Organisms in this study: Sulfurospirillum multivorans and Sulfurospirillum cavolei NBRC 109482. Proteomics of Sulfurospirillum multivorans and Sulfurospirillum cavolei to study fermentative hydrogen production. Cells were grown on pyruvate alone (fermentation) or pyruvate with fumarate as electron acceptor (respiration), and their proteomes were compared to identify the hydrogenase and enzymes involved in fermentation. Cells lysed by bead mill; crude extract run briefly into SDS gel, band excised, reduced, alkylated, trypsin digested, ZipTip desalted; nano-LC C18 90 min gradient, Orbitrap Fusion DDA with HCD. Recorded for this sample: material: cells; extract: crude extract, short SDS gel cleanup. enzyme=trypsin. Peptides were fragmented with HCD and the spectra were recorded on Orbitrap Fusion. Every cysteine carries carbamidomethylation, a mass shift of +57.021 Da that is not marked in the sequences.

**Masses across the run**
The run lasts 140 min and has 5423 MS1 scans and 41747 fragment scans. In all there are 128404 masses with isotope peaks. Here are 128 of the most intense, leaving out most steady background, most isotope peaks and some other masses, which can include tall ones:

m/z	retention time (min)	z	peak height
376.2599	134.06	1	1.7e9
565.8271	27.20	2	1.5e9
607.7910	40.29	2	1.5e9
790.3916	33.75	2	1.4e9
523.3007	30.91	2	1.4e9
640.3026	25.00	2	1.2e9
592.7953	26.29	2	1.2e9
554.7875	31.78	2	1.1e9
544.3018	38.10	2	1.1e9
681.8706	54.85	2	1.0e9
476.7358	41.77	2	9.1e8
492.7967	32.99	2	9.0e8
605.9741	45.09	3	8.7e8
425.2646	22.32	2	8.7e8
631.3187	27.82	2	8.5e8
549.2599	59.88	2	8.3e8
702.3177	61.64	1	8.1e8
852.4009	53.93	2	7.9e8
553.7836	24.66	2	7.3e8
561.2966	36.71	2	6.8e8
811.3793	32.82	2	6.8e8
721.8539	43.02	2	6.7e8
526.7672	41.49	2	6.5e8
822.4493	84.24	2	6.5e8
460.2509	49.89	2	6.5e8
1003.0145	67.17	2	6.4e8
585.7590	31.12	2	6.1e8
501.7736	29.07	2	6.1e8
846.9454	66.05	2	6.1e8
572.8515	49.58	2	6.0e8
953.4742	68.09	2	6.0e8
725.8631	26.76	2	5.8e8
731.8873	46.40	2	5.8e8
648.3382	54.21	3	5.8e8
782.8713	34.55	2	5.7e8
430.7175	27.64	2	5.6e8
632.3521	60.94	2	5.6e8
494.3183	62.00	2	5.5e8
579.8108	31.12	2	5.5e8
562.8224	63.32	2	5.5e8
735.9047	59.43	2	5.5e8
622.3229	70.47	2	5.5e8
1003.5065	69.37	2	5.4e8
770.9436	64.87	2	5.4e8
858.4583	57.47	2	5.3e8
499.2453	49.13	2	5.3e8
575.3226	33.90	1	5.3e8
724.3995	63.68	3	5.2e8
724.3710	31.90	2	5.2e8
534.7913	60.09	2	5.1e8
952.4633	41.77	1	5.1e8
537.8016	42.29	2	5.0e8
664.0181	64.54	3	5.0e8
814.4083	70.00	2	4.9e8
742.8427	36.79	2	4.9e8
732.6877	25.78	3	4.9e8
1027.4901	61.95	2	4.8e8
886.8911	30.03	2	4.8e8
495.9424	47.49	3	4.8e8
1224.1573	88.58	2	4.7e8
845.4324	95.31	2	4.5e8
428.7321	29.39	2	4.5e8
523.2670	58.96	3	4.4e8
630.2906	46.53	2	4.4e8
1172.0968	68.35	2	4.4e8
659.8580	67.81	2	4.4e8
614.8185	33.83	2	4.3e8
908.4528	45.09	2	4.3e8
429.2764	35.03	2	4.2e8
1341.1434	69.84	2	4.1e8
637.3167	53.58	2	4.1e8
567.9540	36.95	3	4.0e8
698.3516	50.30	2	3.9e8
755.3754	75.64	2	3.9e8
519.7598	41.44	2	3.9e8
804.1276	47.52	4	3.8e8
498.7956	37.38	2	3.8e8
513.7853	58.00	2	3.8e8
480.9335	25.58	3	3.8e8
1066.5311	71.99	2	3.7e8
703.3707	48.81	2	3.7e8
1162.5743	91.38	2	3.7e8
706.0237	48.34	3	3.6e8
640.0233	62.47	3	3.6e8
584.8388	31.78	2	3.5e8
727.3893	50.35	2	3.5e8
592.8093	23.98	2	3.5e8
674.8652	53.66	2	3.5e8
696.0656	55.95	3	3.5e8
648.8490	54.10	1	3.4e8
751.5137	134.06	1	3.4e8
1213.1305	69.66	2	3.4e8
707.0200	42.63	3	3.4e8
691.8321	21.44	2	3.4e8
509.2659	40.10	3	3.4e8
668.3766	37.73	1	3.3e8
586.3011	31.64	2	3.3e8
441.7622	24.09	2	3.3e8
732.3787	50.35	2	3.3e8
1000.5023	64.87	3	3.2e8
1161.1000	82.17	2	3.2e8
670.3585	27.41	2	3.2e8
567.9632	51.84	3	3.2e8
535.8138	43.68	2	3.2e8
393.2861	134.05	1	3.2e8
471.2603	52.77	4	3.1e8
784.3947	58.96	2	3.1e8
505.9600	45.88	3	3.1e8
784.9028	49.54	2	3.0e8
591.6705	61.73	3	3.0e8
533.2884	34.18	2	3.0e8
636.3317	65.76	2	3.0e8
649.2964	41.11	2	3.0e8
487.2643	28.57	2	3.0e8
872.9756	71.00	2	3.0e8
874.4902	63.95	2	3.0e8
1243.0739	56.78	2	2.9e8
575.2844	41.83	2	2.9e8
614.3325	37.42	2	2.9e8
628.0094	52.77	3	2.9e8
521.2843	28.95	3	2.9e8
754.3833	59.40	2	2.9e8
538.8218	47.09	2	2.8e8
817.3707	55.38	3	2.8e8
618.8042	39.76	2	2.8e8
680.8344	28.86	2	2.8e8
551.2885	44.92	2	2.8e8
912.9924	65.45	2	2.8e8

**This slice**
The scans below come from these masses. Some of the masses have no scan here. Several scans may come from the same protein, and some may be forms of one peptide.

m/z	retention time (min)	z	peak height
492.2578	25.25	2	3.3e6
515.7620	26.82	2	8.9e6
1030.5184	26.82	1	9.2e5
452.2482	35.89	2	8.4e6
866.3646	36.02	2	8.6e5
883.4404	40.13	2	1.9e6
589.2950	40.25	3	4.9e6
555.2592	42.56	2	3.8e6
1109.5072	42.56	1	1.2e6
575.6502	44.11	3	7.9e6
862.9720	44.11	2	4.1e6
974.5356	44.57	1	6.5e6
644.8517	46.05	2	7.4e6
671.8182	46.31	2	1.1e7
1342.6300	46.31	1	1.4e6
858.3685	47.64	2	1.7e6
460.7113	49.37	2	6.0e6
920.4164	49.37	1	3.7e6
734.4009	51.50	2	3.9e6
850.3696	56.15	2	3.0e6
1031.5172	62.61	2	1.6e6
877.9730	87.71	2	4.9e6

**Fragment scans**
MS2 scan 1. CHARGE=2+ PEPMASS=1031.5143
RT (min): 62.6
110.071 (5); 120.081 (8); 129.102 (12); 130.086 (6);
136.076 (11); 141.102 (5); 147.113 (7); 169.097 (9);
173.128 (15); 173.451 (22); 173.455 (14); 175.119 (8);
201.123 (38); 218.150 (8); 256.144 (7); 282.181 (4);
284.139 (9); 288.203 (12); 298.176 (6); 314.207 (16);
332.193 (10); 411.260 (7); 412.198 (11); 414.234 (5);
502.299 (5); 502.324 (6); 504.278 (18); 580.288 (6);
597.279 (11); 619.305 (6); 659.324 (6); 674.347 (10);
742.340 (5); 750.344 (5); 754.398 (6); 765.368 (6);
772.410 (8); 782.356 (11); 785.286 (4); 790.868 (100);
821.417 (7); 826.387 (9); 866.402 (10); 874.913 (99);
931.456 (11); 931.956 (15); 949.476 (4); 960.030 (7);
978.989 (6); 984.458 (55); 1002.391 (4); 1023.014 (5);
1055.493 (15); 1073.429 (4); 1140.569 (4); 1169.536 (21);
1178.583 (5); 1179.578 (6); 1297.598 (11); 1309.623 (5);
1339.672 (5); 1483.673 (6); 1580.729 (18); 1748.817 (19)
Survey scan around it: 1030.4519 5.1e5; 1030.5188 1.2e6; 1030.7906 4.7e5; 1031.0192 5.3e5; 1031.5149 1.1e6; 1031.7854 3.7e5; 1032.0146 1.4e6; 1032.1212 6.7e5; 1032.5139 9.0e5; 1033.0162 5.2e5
Rank 1: SLIPAPWQNAPHMDSELR (0.99)
Source protein: Glutamate synthase [NADPH] large chain (gltB, A0AA86DZ09)
Peak annotations: 110.071 (immonium H) | 141.102 (PA-CO internal) | 169.097 (PA internal) | 173.128 (a2) | 175.119 (y1) | 201.123 (b2) | 256.144 (PW-CO internal) | 282.181 (IPA internal) | 284.139 (PW internal) | 288.203 (y2) | 314.207 (b3) | 411.260 (b4) | 412.198 (PWQ internal) | 504.278 (y4) | 580.288 (PAPWQ internal) | 597.279 (PWQNA internal) | 619.305 (y5) | 742.340 (y12++) | 750.344 (y6) | 782.356 (y13-NH3++) | 790.868 (y13++) | 826.387 (y14++) | 866.402 (y15-NH3++) | 874.913 (y15++) | 931.456 (y16++) | 931.956 (y16++ isotope) | 978.989 (y17-H2O++) | 984.458 (y8) | 1055.493 (y9) | 1169.536 (y10) | 1297.598 (y11) | 1483.673 (y12) | 1580.729 (y13) | 1748.817 (y15)

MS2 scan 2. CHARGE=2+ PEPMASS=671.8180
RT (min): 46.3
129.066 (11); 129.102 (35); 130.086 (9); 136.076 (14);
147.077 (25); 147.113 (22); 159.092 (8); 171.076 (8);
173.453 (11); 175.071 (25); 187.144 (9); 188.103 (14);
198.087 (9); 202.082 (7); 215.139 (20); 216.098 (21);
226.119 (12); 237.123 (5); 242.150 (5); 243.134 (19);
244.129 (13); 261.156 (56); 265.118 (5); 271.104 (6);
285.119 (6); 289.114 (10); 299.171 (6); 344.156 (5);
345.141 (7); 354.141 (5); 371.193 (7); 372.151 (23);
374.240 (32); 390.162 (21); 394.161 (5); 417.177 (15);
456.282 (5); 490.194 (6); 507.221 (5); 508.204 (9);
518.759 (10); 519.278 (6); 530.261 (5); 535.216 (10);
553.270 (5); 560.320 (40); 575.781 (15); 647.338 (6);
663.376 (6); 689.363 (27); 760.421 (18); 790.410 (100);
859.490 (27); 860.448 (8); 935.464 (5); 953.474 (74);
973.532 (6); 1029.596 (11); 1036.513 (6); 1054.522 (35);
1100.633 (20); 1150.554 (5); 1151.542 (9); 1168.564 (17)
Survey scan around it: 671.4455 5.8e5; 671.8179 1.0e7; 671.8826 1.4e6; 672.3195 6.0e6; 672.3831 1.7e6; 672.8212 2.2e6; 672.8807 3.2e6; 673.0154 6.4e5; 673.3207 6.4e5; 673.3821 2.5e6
Rank 1: SSNTYTEWLNK (0.99)
Source protein: Glutamate synthase [NADPH] large chain (gltB, A0AA86DZ09)
Peak annotations: 129.102 (y1-H2O) | 130.086 (y1-NH3) | 136.076 (immonium Y) | 147.077 (a2) | 147.113 (y1) | 159.092 (immonium W) | 175.071 (b2) | 188.103 (NT-CO internal) | 198.087 (NT-H2O internal) | 202.082 (SN internal) | 216.098 (NT internal) | 237.123 (TY-CO internal) | 244.129 (y2-NH3) | 261.156 (y2) | 265.118 (TY internal) | 271.104 (b3-H2O) | 289.114 (b3) | 372.151 (b4-H2O) | 374.240 (y3) | 390.162 (b4) | 394.161 (YTE internal) | 417.177 (TEW internal) | 518.759 (y8-H2O++) | 530.261 (TEWL internal) | 535.216 (b5-H2O) | 560.320 (y4) | 575.781 (y9-H2O++) | 689.363 (y5) | 790.410 (y6) | 935.464 (y7-H2O) | 953.474 (y7) | 1036.513 (y8-H2O) | 1054.522 (y8) | 1150.554 (y9-H2O) | 1151.542 (y9-NH3) | 1168.564 (y9)

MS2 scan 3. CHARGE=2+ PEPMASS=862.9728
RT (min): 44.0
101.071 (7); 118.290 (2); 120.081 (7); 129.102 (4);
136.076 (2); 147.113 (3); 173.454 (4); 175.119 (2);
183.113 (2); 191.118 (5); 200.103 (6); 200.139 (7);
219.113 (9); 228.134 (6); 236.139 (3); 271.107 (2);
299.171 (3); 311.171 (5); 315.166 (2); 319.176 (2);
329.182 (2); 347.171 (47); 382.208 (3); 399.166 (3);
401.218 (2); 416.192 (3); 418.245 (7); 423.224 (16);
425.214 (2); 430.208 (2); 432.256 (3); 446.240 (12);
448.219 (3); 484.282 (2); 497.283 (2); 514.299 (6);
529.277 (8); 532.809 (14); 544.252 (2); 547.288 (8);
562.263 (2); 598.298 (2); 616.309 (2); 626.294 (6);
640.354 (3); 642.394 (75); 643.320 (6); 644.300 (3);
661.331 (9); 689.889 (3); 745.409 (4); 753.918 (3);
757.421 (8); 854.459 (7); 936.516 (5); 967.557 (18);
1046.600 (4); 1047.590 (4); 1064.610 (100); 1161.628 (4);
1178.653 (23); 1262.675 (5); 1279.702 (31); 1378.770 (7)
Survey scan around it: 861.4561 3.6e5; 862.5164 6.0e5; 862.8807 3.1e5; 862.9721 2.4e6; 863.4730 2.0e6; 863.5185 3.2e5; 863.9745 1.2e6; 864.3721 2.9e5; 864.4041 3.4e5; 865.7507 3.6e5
Rank 1: FAQVTNPPIDPIREK (0.99)
Source protein: Glutamate synthase [NADPH] large chain (gltB, A0AA86DZ09)
Peak annotations: 101.071 (immonium Q) | 120.081 (immonium F) | 129.102 (y1-H2O) | 147.113 (y1) | 191.118 (a2) | 200.103 (AQ internal) | 200.139 (QV-CO internal) | 219.113 (b2) | 228.134 (QV internal) | 299.171 (AQV internal) | 311.171 (QVT-H2O internal) | 315.166 (VTN internal) | 319.176 (a3) | 329.182 (QVT internal) | 347.171 (b3) | 418.245 (a4) | 423.224 (PPID internal) | 432.256 (y3) | 446.240 (b4) | 484.282 (y8++) | 529.277 (b5-H2O) | 532.809 (y9++) | 547.288 (b5) | 640.354 (y11++) | 642.394 (y5) | 643.320 (b6-H2O) | 644.300 (b6-NH3) | 661.331 (b6) | 689.889 (y12++) | 745.409 (y13-NH3++) | 753.918 (y13++) | 757.421 (y6) | 854.459 (precursor-NH3++) | 967.557 (y8) | 1046.600 (y9-H2O) | 1047.590 (y9-NH3) | 1064.610 (y9) | 1161.628 (y10-NH3) | 1178.653 (y10) | 1262.675 (y11-NH3) | 1279.702 (y11) | 1378.770 (y12)

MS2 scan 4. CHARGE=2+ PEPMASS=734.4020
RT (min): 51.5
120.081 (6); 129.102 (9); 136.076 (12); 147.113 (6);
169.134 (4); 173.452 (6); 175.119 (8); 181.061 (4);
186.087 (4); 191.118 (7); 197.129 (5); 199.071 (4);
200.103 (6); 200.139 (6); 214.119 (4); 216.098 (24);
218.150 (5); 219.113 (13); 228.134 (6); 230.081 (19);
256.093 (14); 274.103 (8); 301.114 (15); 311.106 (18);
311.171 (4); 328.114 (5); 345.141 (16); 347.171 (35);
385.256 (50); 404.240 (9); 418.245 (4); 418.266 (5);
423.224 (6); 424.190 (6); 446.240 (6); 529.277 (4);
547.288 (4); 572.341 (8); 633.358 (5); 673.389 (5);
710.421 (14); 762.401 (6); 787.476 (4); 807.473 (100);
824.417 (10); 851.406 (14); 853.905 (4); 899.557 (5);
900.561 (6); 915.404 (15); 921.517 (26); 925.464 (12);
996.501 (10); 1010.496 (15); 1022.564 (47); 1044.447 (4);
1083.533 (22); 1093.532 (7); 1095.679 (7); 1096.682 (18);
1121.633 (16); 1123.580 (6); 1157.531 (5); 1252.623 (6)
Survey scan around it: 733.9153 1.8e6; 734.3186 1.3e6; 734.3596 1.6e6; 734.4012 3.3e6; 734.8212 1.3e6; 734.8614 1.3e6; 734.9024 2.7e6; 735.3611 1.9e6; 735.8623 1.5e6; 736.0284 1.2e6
Compared with scan 3, this peptide measures about 257.14 Da lighter. Shared peaks include scan 3's b2, b3, b4 and b5. Moved by the same mass, divided by the ion's charge: scan 3's y3 to 175.119 (y1 here), y5 to 385.256 (y3 here), y8 to 710.421 (y6 here), y9 to 807.473 (y7 here), y9++ to 404.240 (y7++ here).
Rank 1: FAQVTNPPIDPIR (0.99)
Source protein: Glutamate synthase [NADPH] large chain (gltB, A0AA86DZ09)
Peak annotations: 120.081 (immonium F) | 175.119 (y1) | 191.118 (a2) | 200.103 (AQ internal) | 200.139 (QV-CO internal) | 216.098 (TN internal) | 219.113 (b2) | 228.134 (QV internal) | 347.171 (b3) | 385.256 (y3) | 404.240 (y7++) | 418.245 (a4) | 423.224 (PPID internal) | 446.240 (b4) | 529.277 (b5-H2O) | 547.288 (b5) | 710.421 (y6) | 807.473 (y7) | 921.517 (y8) | 1022.564 (y9) | 1121.633 (y10)
Probably mixed in: DSALSAYESAGASLK (2+, m/z 735.36): 147.113 (y1) | 274.103 (b3) | 418.266 (y4) | 633.358 (y7) | 762.401 (y8) | 925.464 (y9) | 996.501 (y10) | 1083.533 (y11)

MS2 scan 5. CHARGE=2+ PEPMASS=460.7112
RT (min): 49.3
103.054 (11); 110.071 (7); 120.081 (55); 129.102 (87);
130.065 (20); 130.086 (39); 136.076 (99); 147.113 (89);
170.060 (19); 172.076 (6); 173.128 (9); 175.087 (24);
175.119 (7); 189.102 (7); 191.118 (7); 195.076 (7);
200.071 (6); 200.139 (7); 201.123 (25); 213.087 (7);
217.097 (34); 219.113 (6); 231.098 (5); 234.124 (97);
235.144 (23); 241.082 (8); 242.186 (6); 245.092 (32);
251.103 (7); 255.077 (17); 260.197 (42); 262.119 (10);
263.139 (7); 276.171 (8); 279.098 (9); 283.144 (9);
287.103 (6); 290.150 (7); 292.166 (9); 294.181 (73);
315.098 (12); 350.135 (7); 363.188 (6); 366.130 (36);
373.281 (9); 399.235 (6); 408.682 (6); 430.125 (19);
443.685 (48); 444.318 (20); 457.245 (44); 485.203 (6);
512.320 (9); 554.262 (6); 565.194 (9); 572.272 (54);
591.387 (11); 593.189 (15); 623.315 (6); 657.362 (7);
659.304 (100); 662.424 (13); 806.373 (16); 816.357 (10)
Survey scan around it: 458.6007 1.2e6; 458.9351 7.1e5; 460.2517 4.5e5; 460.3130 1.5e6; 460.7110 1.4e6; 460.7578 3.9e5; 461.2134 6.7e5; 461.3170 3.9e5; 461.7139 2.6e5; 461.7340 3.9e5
Rank 1: NFSDYFK (0.99)
Source protein: Glutamate synthase [NADPH] large chain (gltB, A0AA86DZ09)
Peak annotations: 120.081 (immonium F) | 129.102 (y1-H2O) | 130.086 (y1-NH3) | 136.076 (immonium Y) | 147.113 (y1) | 234.124 (a2) | 245.092 (b2-NH3) | 251.103 (DY-CO internal) | 262.119 (b2) | 276.171 (y2-H2O) | 279.098 (DY internal) | 294.181 (y2) | 350.135 (FSD internal) | 366.130 (SDY internal) | 457.245 (y3) | 554.262 (y4-H2O) | 572.272 (y4) | 659.304 (y5) | 806.373 (y6)

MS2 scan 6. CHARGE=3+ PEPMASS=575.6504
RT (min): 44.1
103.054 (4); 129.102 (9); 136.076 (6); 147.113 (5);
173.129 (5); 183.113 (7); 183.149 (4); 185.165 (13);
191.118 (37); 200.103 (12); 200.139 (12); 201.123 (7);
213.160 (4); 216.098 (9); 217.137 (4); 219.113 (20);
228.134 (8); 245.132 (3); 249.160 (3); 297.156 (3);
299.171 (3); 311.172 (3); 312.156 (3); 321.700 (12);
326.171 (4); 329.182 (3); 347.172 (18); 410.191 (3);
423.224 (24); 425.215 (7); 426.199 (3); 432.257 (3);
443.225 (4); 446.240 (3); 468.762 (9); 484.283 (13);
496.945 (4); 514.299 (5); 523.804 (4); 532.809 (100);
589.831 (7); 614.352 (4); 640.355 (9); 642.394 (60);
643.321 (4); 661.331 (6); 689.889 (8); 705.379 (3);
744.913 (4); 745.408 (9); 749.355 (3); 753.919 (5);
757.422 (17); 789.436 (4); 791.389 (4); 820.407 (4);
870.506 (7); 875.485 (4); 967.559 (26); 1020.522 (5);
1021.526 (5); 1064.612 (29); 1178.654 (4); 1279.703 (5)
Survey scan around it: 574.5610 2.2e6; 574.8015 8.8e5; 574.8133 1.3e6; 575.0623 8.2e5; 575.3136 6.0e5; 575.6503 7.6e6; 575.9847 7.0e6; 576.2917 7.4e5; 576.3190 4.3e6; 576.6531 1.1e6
Same neutral mass as scan 3, at another charge and at about the same time. Recurring here: scan 3's y8++, y9, y9++, y10, y11, y11++, y12++ and y13++.
Rank 1: FAQVTNPPIDPIREK (0.99)
Source protein: Glutamate synthase [NADPH] large chain (gltB, A0AA86DZ09)
Peak annotations: 129.102 (y1-H2O) | 147.113 (y1) | 173.129 (VT-CO internal) | 183.113 (VT-H2O internal) | 191.118 (a2) | 200.103 (AQ internal) | 200.139 (QV-CO internal) | 201.123 (VT internal) | 216.098 (TN internal) | 219.113 (b2) | 228.134 (QV internal) | 299.171 (AQV internal) | 311.172 (QVT-H2O internal) | 321.700 (y5++) | 326.171 (PID internal) | 329.182 (QVT internal) | 347.172 (b3) | 423.224 (PPID internal) | 432.257 (y3) | 443.225 (QVTN internal) | 446.240 (b4) | 484.283 (y8++) | 523.804 (y9-H2O++) | 532.809 (y9++) | 589.831 (y10++) | 640.355 (y11++) | 642.394 (y5) | 643.321 (b6-H2O) | 661.331 (b6) | 689.889 (y12++) | 744.913 (y13-H2O++) | 745.408 (y13-NH3++) | 753.919 (y13++) | 757.422 (y6) | 789.436 (y14++) | 870.506 (y7) | 967.559 (y8) | 1064.612 (y9) | 1178.654 (y10) | 1279.703 (y11)

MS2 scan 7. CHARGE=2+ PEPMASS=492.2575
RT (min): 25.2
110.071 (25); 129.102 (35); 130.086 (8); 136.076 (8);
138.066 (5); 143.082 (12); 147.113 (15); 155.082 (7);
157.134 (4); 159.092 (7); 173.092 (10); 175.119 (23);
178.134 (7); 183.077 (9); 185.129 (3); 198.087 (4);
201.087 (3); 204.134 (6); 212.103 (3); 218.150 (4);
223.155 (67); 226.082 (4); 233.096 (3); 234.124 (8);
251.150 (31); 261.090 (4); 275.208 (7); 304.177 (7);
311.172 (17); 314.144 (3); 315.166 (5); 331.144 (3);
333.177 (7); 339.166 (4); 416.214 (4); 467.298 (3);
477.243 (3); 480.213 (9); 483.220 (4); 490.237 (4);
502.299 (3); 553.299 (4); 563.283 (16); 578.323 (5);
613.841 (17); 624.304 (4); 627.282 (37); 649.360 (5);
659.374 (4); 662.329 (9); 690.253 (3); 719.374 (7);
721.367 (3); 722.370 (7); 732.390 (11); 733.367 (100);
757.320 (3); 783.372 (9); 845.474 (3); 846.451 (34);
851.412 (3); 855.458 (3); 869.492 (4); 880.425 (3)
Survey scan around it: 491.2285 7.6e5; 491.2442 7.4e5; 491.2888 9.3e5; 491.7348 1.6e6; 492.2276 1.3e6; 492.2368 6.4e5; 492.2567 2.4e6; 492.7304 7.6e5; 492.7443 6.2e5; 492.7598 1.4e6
Rank 1: HIACVLDR (0.99)
Source protein: Glutamate synthase [NADPH] large chain (gltB, A0AA86DZ09)
Peak annotations: 110.071 (immonium H) | 157.134 (IA-CO internal) | 175.119 (y1) | 185.129 (IA internal) | 223.155 (a2) | 251.150 (b2) | 304.177 (b3-H2O) | 331.144 (ACV internal) | 502.299 (y4) | 662.329 (y5) | 733.367 (y6) | 846.451 (y7)

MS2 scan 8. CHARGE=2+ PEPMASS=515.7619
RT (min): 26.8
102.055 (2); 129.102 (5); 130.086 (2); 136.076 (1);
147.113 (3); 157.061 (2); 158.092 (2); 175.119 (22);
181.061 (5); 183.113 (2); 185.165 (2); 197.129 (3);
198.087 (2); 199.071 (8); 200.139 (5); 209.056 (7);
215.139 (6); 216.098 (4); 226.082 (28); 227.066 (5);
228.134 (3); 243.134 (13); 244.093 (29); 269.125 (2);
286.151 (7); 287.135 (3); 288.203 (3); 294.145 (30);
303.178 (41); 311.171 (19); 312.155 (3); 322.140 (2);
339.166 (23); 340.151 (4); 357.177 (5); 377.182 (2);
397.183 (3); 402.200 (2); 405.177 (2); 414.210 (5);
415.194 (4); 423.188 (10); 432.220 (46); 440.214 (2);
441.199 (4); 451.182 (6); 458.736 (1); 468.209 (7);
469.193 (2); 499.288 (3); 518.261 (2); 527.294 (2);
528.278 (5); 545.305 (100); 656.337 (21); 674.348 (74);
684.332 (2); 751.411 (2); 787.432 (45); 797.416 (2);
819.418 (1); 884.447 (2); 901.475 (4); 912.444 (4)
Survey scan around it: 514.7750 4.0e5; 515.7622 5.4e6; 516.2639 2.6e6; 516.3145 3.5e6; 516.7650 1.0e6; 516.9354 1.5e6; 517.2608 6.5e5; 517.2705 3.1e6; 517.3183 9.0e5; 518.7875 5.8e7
Rank 1: ENLELEQR (0.99)
Source protein: Glutamate synthase [NADPH] large chain (gltB, A0AA86DZ09)
Peak annotations: 102.055 (a1) | 158.092 (y1-NH3) | 175.119 (y1) | 200.139 (NL-CO internal) | 215.139 (LE-CO internal) | 216.098 (a2) | 226.082 (b2-H2O) | 227.066 (b2-NH3) | 228.134 (NL internal) | 243.134 (LE internal) | 244.093 (b2) | 286.151 (y2-NH3) | 303.178 (y2) | 339.166 (b3-H2O) | 340.151 (b3-NH3) | 357.177 (b3) | 414.210 (y3-H2O) | 415.194 (y3-NH3) | 432.220 (y3) | 468.209 (b4-H2O) | 469.193 (b4-NH3) | 527.294 (y4-H2O) | 528.278 (y4-NH3) | 545.305 (y4) | 656.337 (y5-H2O) | 674.348 (y5) | 787.432 (y6) | 884.447 (y7-NH3) | 901.475 (y7)

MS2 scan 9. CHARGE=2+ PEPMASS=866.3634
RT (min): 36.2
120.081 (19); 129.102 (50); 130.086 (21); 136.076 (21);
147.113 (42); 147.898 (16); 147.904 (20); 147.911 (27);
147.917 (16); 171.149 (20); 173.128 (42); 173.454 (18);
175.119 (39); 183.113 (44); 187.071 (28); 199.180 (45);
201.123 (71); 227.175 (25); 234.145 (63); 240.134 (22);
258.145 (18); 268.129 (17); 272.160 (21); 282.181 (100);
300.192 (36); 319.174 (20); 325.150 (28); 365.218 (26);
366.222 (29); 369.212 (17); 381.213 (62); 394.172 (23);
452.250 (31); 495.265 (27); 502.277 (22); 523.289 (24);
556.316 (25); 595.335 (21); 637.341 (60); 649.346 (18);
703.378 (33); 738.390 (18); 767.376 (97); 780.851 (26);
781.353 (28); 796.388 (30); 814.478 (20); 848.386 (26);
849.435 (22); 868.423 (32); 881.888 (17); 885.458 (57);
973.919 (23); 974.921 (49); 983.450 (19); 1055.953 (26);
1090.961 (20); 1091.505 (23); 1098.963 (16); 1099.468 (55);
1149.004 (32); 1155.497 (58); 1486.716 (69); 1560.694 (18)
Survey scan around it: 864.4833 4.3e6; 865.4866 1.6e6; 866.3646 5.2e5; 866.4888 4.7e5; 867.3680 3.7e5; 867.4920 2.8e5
Rank 1: EGVGSM(ox)GDDTPM(ox)AAFSK (0.99)
Source protein: Glutamate synthase [NADPH] large chain (gltB, A0AA86DZ09)
Peak annotations: 120.081 (immonium F) | 129.102 (y1-H2O) | 130.086 (y1-NH3) | 147.113 (y1) | 187.071 (b2) | 234.145 (y2) | 258.145 (a3) | 268.129 (b3-H2O) | 325.150 (b4-H2O) | 381.213 (y3) | 452.250 (y4) | 523.289 (y5) | 703.378 (y7-CH4SO) | 767.376 (y7) | 868.423 (y8) | 983.450 (y9) | 1091.505 (y11-CH4SO) | 1155.497 (y11)

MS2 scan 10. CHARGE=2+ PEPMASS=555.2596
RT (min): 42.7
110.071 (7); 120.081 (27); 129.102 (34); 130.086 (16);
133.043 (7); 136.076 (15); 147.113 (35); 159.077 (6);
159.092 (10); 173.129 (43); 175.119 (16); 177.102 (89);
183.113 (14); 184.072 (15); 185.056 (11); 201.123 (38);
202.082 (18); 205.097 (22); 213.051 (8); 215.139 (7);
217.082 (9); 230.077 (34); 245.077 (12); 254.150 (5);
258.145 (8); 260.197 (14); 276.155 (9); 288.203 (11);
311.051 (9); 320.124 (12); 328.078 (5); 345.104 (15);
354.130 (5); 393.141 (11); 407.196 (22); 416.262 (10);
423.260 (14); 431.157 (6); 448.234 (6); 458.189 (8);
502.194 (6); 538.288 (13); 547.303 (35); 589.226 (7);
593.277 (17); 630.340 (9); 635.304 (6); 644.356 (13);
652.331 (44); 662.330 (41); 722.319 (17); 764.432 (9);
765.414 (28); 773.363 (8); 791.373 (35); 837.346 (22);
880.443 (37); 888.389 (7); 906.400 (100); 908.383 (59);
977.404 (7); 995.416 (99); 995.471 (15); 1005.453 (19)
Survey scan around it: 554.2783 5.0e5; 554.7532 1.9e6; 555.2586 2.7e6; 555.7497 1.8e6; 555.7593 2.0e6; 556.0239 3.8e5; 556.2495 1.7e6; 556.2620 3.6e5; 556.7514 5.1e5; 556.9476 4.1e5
Rank 1: NDDINDYLK (0.99)
Source protein: Glutamate synthase [NADPH] large chain (gltB, A0AA86DZ09)
Peak annotations: 129.102 (y1-H2O) | 130.086 (y1-NH3) | 136.076 (immonium Y) | 147.113 (y1) | 202.082 (a2) | 213.051 (b2-NH3) | 230.077 (b2) | 260.197 (y2) | 328.078 (b3-NH3) | 345.104 (b3) | 393.141 (NDY internal) | 423.260 (y3) | 458.189 (b4) | 538.288 (y4) | 635.304 (y5-NH3) | 652.331 (y5) | 765.414 (y6) | 880.443 (y7) | 995.471 (y8)
Probably mixed in: ISADEWMEK (2+, m/z 554.75): 201.123 (b2) | 276.155 (y2) | 407.196 (y3) | 593.277 (y4) | 722.319 (y5) | 837.346 (y6) | 908.383 (y7) | 995.416 (y8)

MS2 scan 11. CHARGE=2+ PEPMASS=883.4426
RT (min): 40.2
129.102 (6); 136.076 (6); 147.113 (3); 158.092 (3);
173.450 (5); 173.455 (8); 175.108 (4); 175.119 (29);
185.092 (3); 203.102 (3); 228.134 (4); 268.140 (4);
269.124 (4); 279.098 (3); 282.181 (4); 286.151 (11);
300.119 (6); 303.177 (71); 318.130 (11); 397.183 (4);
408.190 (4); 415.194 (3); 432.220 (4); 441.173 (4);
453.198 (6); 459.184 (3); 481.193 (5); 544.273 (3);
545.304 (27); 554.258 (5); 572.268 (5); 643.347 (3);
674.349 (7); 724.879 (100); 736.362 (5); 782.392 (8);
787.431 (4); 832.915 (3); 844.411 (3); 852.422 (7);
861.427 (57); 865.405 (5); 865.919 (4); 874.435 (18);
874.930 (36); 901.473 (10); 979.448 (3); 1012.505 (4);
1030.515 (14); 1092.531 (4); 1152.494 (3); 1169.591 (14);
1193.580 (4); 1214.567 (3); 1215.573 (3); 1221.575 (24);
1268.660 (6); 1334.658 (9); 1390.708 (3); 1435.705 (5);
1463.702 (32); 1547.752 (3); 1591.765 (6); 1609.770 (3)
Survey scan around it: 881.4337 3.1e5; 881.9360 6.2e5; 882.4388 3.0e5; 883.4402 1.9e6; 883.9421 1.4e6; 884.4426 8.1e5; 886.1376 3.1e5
Against scan 8, this peptide measures about 735.36 Da heavier. Shared peaks include scan 8's y1, y2, y3, y4, y5, y6 and y7. Shifted by that mass: that scan's b2 to 979.448 (b8 here), b3 to 1092.531 (b9 here).
Rank 1: TTDYVRENLELEQR (0.99)
Source protein: Glutamate synthase [NADPH] large chain (gltB, A0AA86DZ09)
Peak annotations: 136.076 (immonium Y) | 158.092 (y1-NH3) | 175.108 (a2) | 175.119 (y1) | 185.092 (b2-H2O) | 203.102 (b2) | 228.134 (NL internal) | 279.098 (DY internal) | 286.151 (y2-NH3) | 300.119 (b3-H2O) | 303.177 (y2) | 318.130 (b3) | 415.194 (y3-NH3) | 432.220 (y3) | 453.198 (a4) | 481.193 (b4) | 545.304 (y4) | 643.347 (y10++) | 674.349 (y5) | 724.879 (y11++) | 736.362 (b6) | 782.392 (y12++) | 787.431 (y6) | 832.915 (y13++) | 865.405 (b7) | 874.435 (precursor-H2O++) | 874.930 (precursor-NH3++) | 901.473 (y7) | 979.448 (b8) | 1012.505 (y8-H2O) | 1030.515 (y8) | 1092.531 (b9) | 1169.591 (y9-NH3) | 1193.580 (a10) | 1221.575 (b10) | 1268.660 (y10-NH3) | 1334.658 (b11) | 1435.705 (a12) | 1463.702 (b12) | 1591.765 (b13)

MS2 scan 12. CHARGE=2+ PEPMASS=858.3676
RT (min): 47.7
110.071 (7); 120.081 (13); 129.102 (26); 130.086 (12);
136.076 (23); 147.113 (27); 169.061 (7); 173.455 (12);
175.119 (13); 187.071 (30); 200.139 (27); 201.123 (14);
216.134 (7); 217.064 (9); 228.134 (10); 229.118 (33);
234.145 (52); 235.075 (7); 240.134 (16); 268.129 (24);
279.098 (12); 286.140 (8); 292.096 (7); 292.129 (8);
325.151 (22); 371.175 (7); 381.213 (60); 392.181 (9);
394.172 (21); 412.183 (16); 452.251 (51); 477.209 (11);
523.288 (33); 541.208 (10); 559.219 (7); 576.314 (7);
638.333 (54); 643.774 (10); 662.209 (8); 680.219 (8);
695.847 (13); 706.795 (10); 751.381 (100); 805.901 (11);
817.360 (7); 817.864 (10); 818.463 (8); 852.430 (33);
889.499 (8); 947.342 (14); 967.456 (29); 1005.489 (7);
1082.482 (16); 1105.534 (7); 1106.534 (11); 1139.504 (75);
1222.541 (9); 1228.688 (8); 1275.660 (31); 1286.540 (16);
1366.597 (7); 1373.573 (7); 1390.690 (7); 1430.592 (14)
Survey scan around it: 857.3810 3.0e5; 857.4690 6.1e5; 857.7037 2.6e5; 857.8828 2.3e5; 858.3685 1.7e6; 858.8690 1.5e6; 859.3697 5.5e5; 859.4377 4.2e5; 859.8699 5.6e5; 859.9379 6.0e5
Against scan 9, this peptide measures about 15.99 Da lighter. Recurring here: that scan's b2, y1, y2, y3, y4 and y5. Moved by the same mass: scan 9's y7 to 751.381, y8 to 852.430, y9 to 967.456, y11 to 1139.504.
Rank 1: EGVGSM(ox)GDDTPMAAFSK (0.99)
Source protein: Glutamate synthase [NADPH] large chain (gltB, A0AA86DZ09)
Peak annotations: 120.081 (immonium F) | 129.102 (y1-H2O) | 130.086 (y1-NH3) | 147.113 (y1) | 169.061 (b2-H2O) | 187.071 (b2) | 216.134 (y2-H2O) | 217.064 (SM(ox)-H2O internal) | 234.145 (y2) | 235.075 (SM(ox) internal) | 268.129 (b3-H2O) | 286.140 (b3) | 292.096 (GSM(ox) internal) | 325.151 (b4-H2O) | 371.175 (PMAA internal) | 381.213 (y3) | 412.183 (b5-H2O) | 452.251 (y4) | 523.288 (y5) | 559.219 (b6-H2O) | 643.774 (y12++) | 706.795 (y14-H2O++) | 751.381 (y7) | 852.430 (y8) | 947.342 (b10-H2O) | 967.456 (y9) | 1082.482 (y10) | 1139.504 (y11) | 1222.541 (y12-CH4SO) | 1286.540 (y12) | 1366.597 (y14-CH4SO) | 1373.573 (y13) | 1430.592 (y14)

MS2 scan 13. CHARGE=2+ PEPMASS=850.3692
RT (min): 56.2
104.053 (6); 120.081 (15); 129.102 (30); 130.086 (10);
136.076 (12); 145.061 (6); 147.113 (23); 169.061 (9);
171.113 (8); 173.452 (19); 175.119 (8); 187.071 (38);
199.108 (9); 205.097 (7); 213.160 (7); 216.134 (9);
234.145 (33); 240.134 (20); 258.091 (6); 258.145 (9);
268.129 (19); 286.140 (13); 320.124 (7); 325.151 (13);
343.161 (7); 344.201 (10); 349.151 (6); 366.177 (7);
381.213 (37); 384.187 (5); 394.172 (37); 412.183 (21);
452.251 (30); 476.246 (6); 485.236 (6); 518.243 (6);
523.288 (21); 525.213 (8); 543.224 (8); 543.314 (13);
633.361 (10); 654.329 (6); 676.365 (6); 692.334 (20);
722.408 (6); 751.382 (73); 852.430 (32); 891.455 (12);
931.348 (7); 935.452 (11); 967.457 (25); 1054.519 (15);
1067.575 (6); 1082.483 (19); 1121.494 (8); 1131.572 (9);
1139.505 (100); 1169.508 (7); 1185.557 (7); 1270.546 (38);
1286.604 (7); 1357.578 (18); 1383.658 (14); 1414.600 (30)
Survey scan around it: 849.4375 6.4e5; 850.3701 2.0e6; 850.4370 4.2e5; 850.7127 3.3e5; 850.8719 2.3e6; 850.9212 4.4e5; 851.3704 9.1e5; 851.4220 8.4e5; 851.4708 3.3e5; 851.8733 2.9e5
Relative to scan 12, this peptide measures about 16.00 Da lighter. The peaks in common include that scan's y3, y4, y5, y7, y8, y9, y10 and y11. Moved by the same mass: that scan's y12 to 1270.546, y13 to 1357.578, y14 to 1414.600.
Rank 1: EGVGSMGDDTPMAAFSK (0.99)
Source protein: Glutamate synthase [NADPH] large chain (gltB, A0AA86DZ09)
Peak annotations: 104.053 (immonium M) | 120.081 (immonium F) | 129.102 (y1-H2O) | 130.086 (y1-NH3) | 145.061 (GS internal) | 147.113 (y1) | 169.061 (b2-H2O) | 171.113 (TP-CO internal) | 187.071 (b2) | 199.108 (TP internal) | 216.134 (y2-H2O) | 234.145 (y2) | 258.145 (a3) | 268.129 (b3-H2O) | 286.140 (b3) | 325.151 (b4-H2O) | 343.161 (b4) | 381.213 (y3) | 412.183 (b5-H2O) | 452.251 (y4) | 518.243 (PMAAF internal) | 523.288 (y5) | 543.224 (b6-H2O) | 654.329 (y6) | 751.382 (y7) | 852.430 (y8) | 931.348 (b10-H2O) | 967.457 (y9) | 1082.483 (y10) | 1121.494 (y11-H2O) | 1139.505 (y11) | 1270.546 (y12) | 1357.578 (y13) | 1414.600 (y14)
Probably mixed in: GFLPTMYSTQNNLSK (2+, m/z 850.92): 205.097 (b2) | 891.455 (y8) | 1054.519 (y9) | 1185.557 (y10) | 1286.604 (y11) | 1383.658 (y12)

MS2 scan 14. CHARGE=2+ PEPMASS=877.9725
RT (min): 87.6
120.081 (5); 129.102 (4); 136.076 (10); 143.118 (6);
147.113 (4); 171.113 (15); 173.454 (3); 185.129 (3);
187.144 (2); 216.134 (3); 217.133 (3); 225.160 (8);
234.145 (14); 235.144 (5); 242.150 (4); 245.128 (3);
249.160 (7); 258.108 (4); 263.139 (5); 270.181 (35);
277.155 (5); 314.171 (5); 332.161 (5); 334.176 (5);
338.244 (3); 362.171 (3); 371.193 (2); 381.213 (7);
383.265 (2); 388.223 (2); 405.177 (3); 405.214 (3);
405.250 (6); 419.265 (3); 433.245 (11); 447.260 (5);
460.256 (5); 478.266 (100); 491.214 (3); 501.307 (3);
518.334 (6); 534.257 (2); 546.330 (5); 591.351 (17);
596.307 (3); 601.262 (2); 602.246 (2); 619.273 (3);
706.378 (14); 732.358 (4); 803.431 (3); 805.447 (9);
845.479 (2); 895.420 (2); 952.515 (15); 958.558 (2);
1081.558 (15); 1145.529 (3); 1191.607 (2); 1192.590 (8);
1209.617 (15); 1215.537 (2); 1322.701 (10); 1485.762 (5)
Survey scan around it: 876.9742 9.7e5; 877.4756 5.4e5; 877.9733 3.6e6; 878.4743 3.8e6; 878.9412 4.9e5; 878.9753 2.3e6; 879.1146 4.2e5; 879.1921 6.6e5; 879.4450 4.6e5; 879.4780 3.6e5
Rank 1: GLVYLQEFVDIPFSK (0.99)
Source protein: Glutamate synthase [NADPH] large chain (gltB, A0AA86DZ09)
Peak annotations: 120.081 (immonium F) | 129.102 (y1-H2O) | 136.076 (immonium Y) | 143.118 (a2) | 147.113 (y1) | 171.113 (b2) | 216.134 (y2-H2O) | 217.133 (PF-CO internal) | 234.145 (y2) | 235.144 (VY-CO internal) | 242.150 (LQ internal) | 245.128 (PF internal) | 249.160 (YL-CO internal) | 258.108 (QE internal) | 263.139 (VY internal) | 270.181 (b3) | 277.155 (YL internal) | 332.161 (PFS internal) | 362.171 (FVD internal) | 371.193 (LQE internal) | 381.213 (y3) | 405.177 (QEF internal) | 405.214 (YLQ internal) | 405.250 (a4) | 433.245 (b4) | 460.256 (y4-H2O) | 478.266 (y4) | 491.214 (EFVD internal) | 518.334 (a5) | 534.257 (YLQE internal) | 546.330 (b5) | 591.351 (y5) | 596.307 (y10-H2O++) | 706.378 (y6) | 803.431 (b7) | 805.447 (y7) | 952.515 (y8) | 1081.558 (y9) | 1191.607 (y10-H2O) | 1192.590 (y10-NH3) | 1209.617 (y10) | 1322.701 (y11) | 1485.762 (y12)

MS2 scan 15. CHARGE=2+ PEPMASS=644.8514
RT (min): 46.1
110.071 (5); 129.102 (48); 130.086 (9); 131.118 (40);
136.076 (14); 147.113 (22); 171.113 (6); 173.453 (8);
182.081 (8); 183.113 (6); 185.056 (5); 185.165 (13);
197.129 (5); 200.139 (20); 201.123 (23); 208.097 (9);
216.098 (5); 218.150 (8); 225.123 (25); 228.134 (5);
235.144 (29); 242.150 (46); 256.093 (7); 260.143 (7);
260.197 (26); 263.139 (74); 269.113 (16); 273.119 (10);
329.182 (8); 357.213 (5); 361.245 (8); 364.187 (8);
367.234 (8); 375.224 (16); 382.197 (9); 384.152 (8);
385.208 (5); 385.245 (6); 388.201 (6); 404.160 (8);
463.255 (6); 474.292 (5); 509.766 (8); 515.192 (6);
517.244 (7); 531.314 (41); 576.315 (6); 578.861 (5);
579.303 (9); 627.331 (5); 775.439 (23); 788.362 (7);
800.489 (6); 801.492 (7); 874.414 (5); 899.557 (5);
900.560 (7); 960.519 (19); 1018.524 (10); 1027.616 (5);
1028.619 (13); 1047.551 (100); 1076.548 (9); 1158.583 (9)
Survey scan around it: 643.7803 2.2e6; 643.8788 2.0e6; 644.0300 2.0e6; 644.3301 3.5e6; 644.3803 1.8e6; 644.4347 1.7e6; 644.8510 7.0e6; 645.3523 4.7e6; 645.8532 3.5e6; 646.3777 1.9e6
Rank 1: LQSGQMIGVDLK (0.99)
Source protein: Glutamate synthase [NADPH] large chain (gltB, A0AA86DZ09)
Peak annotations: 129.102 (y1-H2O) | 130.086 (y1-NH3) | 147.113 (y1) | 225.123 (b2-NH3) | 242.150 (b2) | 260.197 (y2) | 273.119 (QSG internal) | 329.182 (b3) | 357.213 (y3-H2O) | 375.224 (y3) | 385.208 (IGVD internal) | 404.160 (SGQM internal) | 474.292 (y4) | 531.314 (y5) | 579.303 (y11-H2O++) | 775.439 (y7) | 960.519 (y9) | 1047.551 (y10) | 1158.583 (y11-NH3)
Probably mixed in: MKQVLNEILAK (2+, m/z 643.88): 218.150 (y2) | 260.143 (b2) | 388.201 (b3) | 800.489 (y7) | 899.557 (y8) | 1027.616 (y9)

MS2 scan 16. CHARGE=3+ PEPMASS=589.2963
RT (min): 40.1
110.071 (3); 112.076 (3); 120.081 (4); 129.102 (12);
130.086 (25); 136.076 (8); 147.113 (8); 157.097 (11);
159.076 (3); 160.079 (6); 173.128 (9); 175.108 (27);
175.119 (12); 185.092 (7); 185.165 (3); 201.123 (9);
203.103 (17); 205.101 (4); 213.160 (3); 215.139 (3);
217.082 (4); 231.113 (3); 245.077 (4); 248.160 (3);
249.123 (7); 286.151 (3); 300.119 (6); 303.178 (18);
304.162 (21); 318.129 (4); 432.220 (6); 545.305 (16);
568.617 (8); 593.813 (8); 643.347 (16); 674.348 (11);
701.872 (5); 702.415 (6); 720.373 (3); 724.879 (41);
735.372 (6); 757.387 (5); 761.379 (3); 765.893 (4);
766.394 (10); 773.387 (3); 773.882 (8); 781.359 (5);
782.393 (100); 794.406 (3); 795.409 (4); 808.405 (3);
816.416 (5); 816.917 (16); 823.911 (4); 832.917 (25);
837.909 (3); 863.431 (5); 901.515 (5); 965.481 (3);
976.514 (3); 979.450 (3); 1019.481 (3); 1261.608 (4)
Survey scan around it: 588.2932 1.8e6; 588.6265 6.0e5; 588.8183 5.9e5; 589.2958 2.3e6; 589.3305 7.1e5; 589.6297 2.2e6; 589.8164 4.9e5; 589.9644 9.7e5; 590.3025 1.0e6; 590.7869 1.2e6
The same neutral mass as scan 11, at another charge and at about the same time. The peaks in common include that scan's y2, y3, y4, y5, y10++, y11++, y12++ and y13++.
Rank 1: TTDYVRENLELEQR (0.99)
Source protein: Glutamate synthase [NADPH] large chain (gltB, A0AA86DZ09)
Peak annotations: 136.076 (immonium Y) | 175.108 (a2) | 175.119 (y1) | 185.092 (b2-H2O) | 203.103 (b2) | 217.082 (TD internal) | 286.151 (y2-NH3) | 300.119 (b3-H2O) | 303.178 (y2) | 318.129 (b3) | 432.220 (y3) | 545.305 (y4) | 593.813 (y9++) | 643.347 (y10++) | 674.348 (y5) | 724.879 (y11++) | 773.387 (y12-H2O++) | 773.882 (y12-NH3++) | 782.393 (y12++) | 823.911 (y13-H2O++) | 832.917 (y13++) | 979.450 (b8)

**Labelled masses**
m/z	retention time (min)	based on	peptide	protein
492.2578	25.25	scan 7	HIACVLDR	gltB
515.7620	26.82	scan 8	ENLELEQR	gltB
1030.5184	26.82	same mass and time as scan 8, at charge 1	ENLELEQR	gltB
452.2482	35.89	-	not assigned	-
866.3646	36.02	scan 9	EGVGSM(ox)GDDTPM(ox)AAFSK	gltB
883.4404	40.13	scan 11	TTDYVRENLELEQR	gltB
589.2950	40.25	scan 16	TTDYVRENLELEQR	gltB
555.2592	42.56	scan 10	NDDINDYLK	gltB
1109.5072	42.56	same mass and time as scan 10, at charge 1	NDDINDYLK	gltB
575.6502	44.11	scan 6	FAQVTNPPIDPIREK	gltB
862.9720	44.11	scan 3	FAQVTNPPIDPIREK	gltB
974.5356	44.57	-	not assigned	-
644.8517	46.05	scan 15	LQSGQMIGVDLK	gltB
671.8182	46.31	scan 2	SSNTYTEWLNK	gltB
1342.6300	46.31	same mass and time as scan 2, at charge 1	SSNTYTEWLNK	gltB
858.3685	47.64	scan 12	EGVGSM(ox)GDDTPMAAFSK	gltB
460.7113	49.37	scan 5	NFSDYFK	gltB
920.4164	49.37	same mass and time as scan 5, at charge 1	NFSDYFK	gltB
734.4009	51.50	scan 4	FAQVTNPPIDPIR	gltB
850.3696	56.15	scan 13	EGVGSMGDDTPMAAFSK	gltB
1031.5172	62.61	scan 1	SLIPAPWQNAPHMDSELR	gltB
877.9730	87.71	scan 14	GLVYLQEFVDIPFSK	gltB

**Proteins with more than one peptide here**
- Scans 1, 2, 3, 4, 5, 6, 7, 8, 9, 10, 11, 12, 13, 14, 15 and 16: 12 peptides of Glutamate synthase [NADPH] large chain (gltB, A0AA86DZ09). These scans cover residues 299-316, 342-349, 387-398, 405-453, 475-491, 495-501 and 504-518 of its 1474 residues.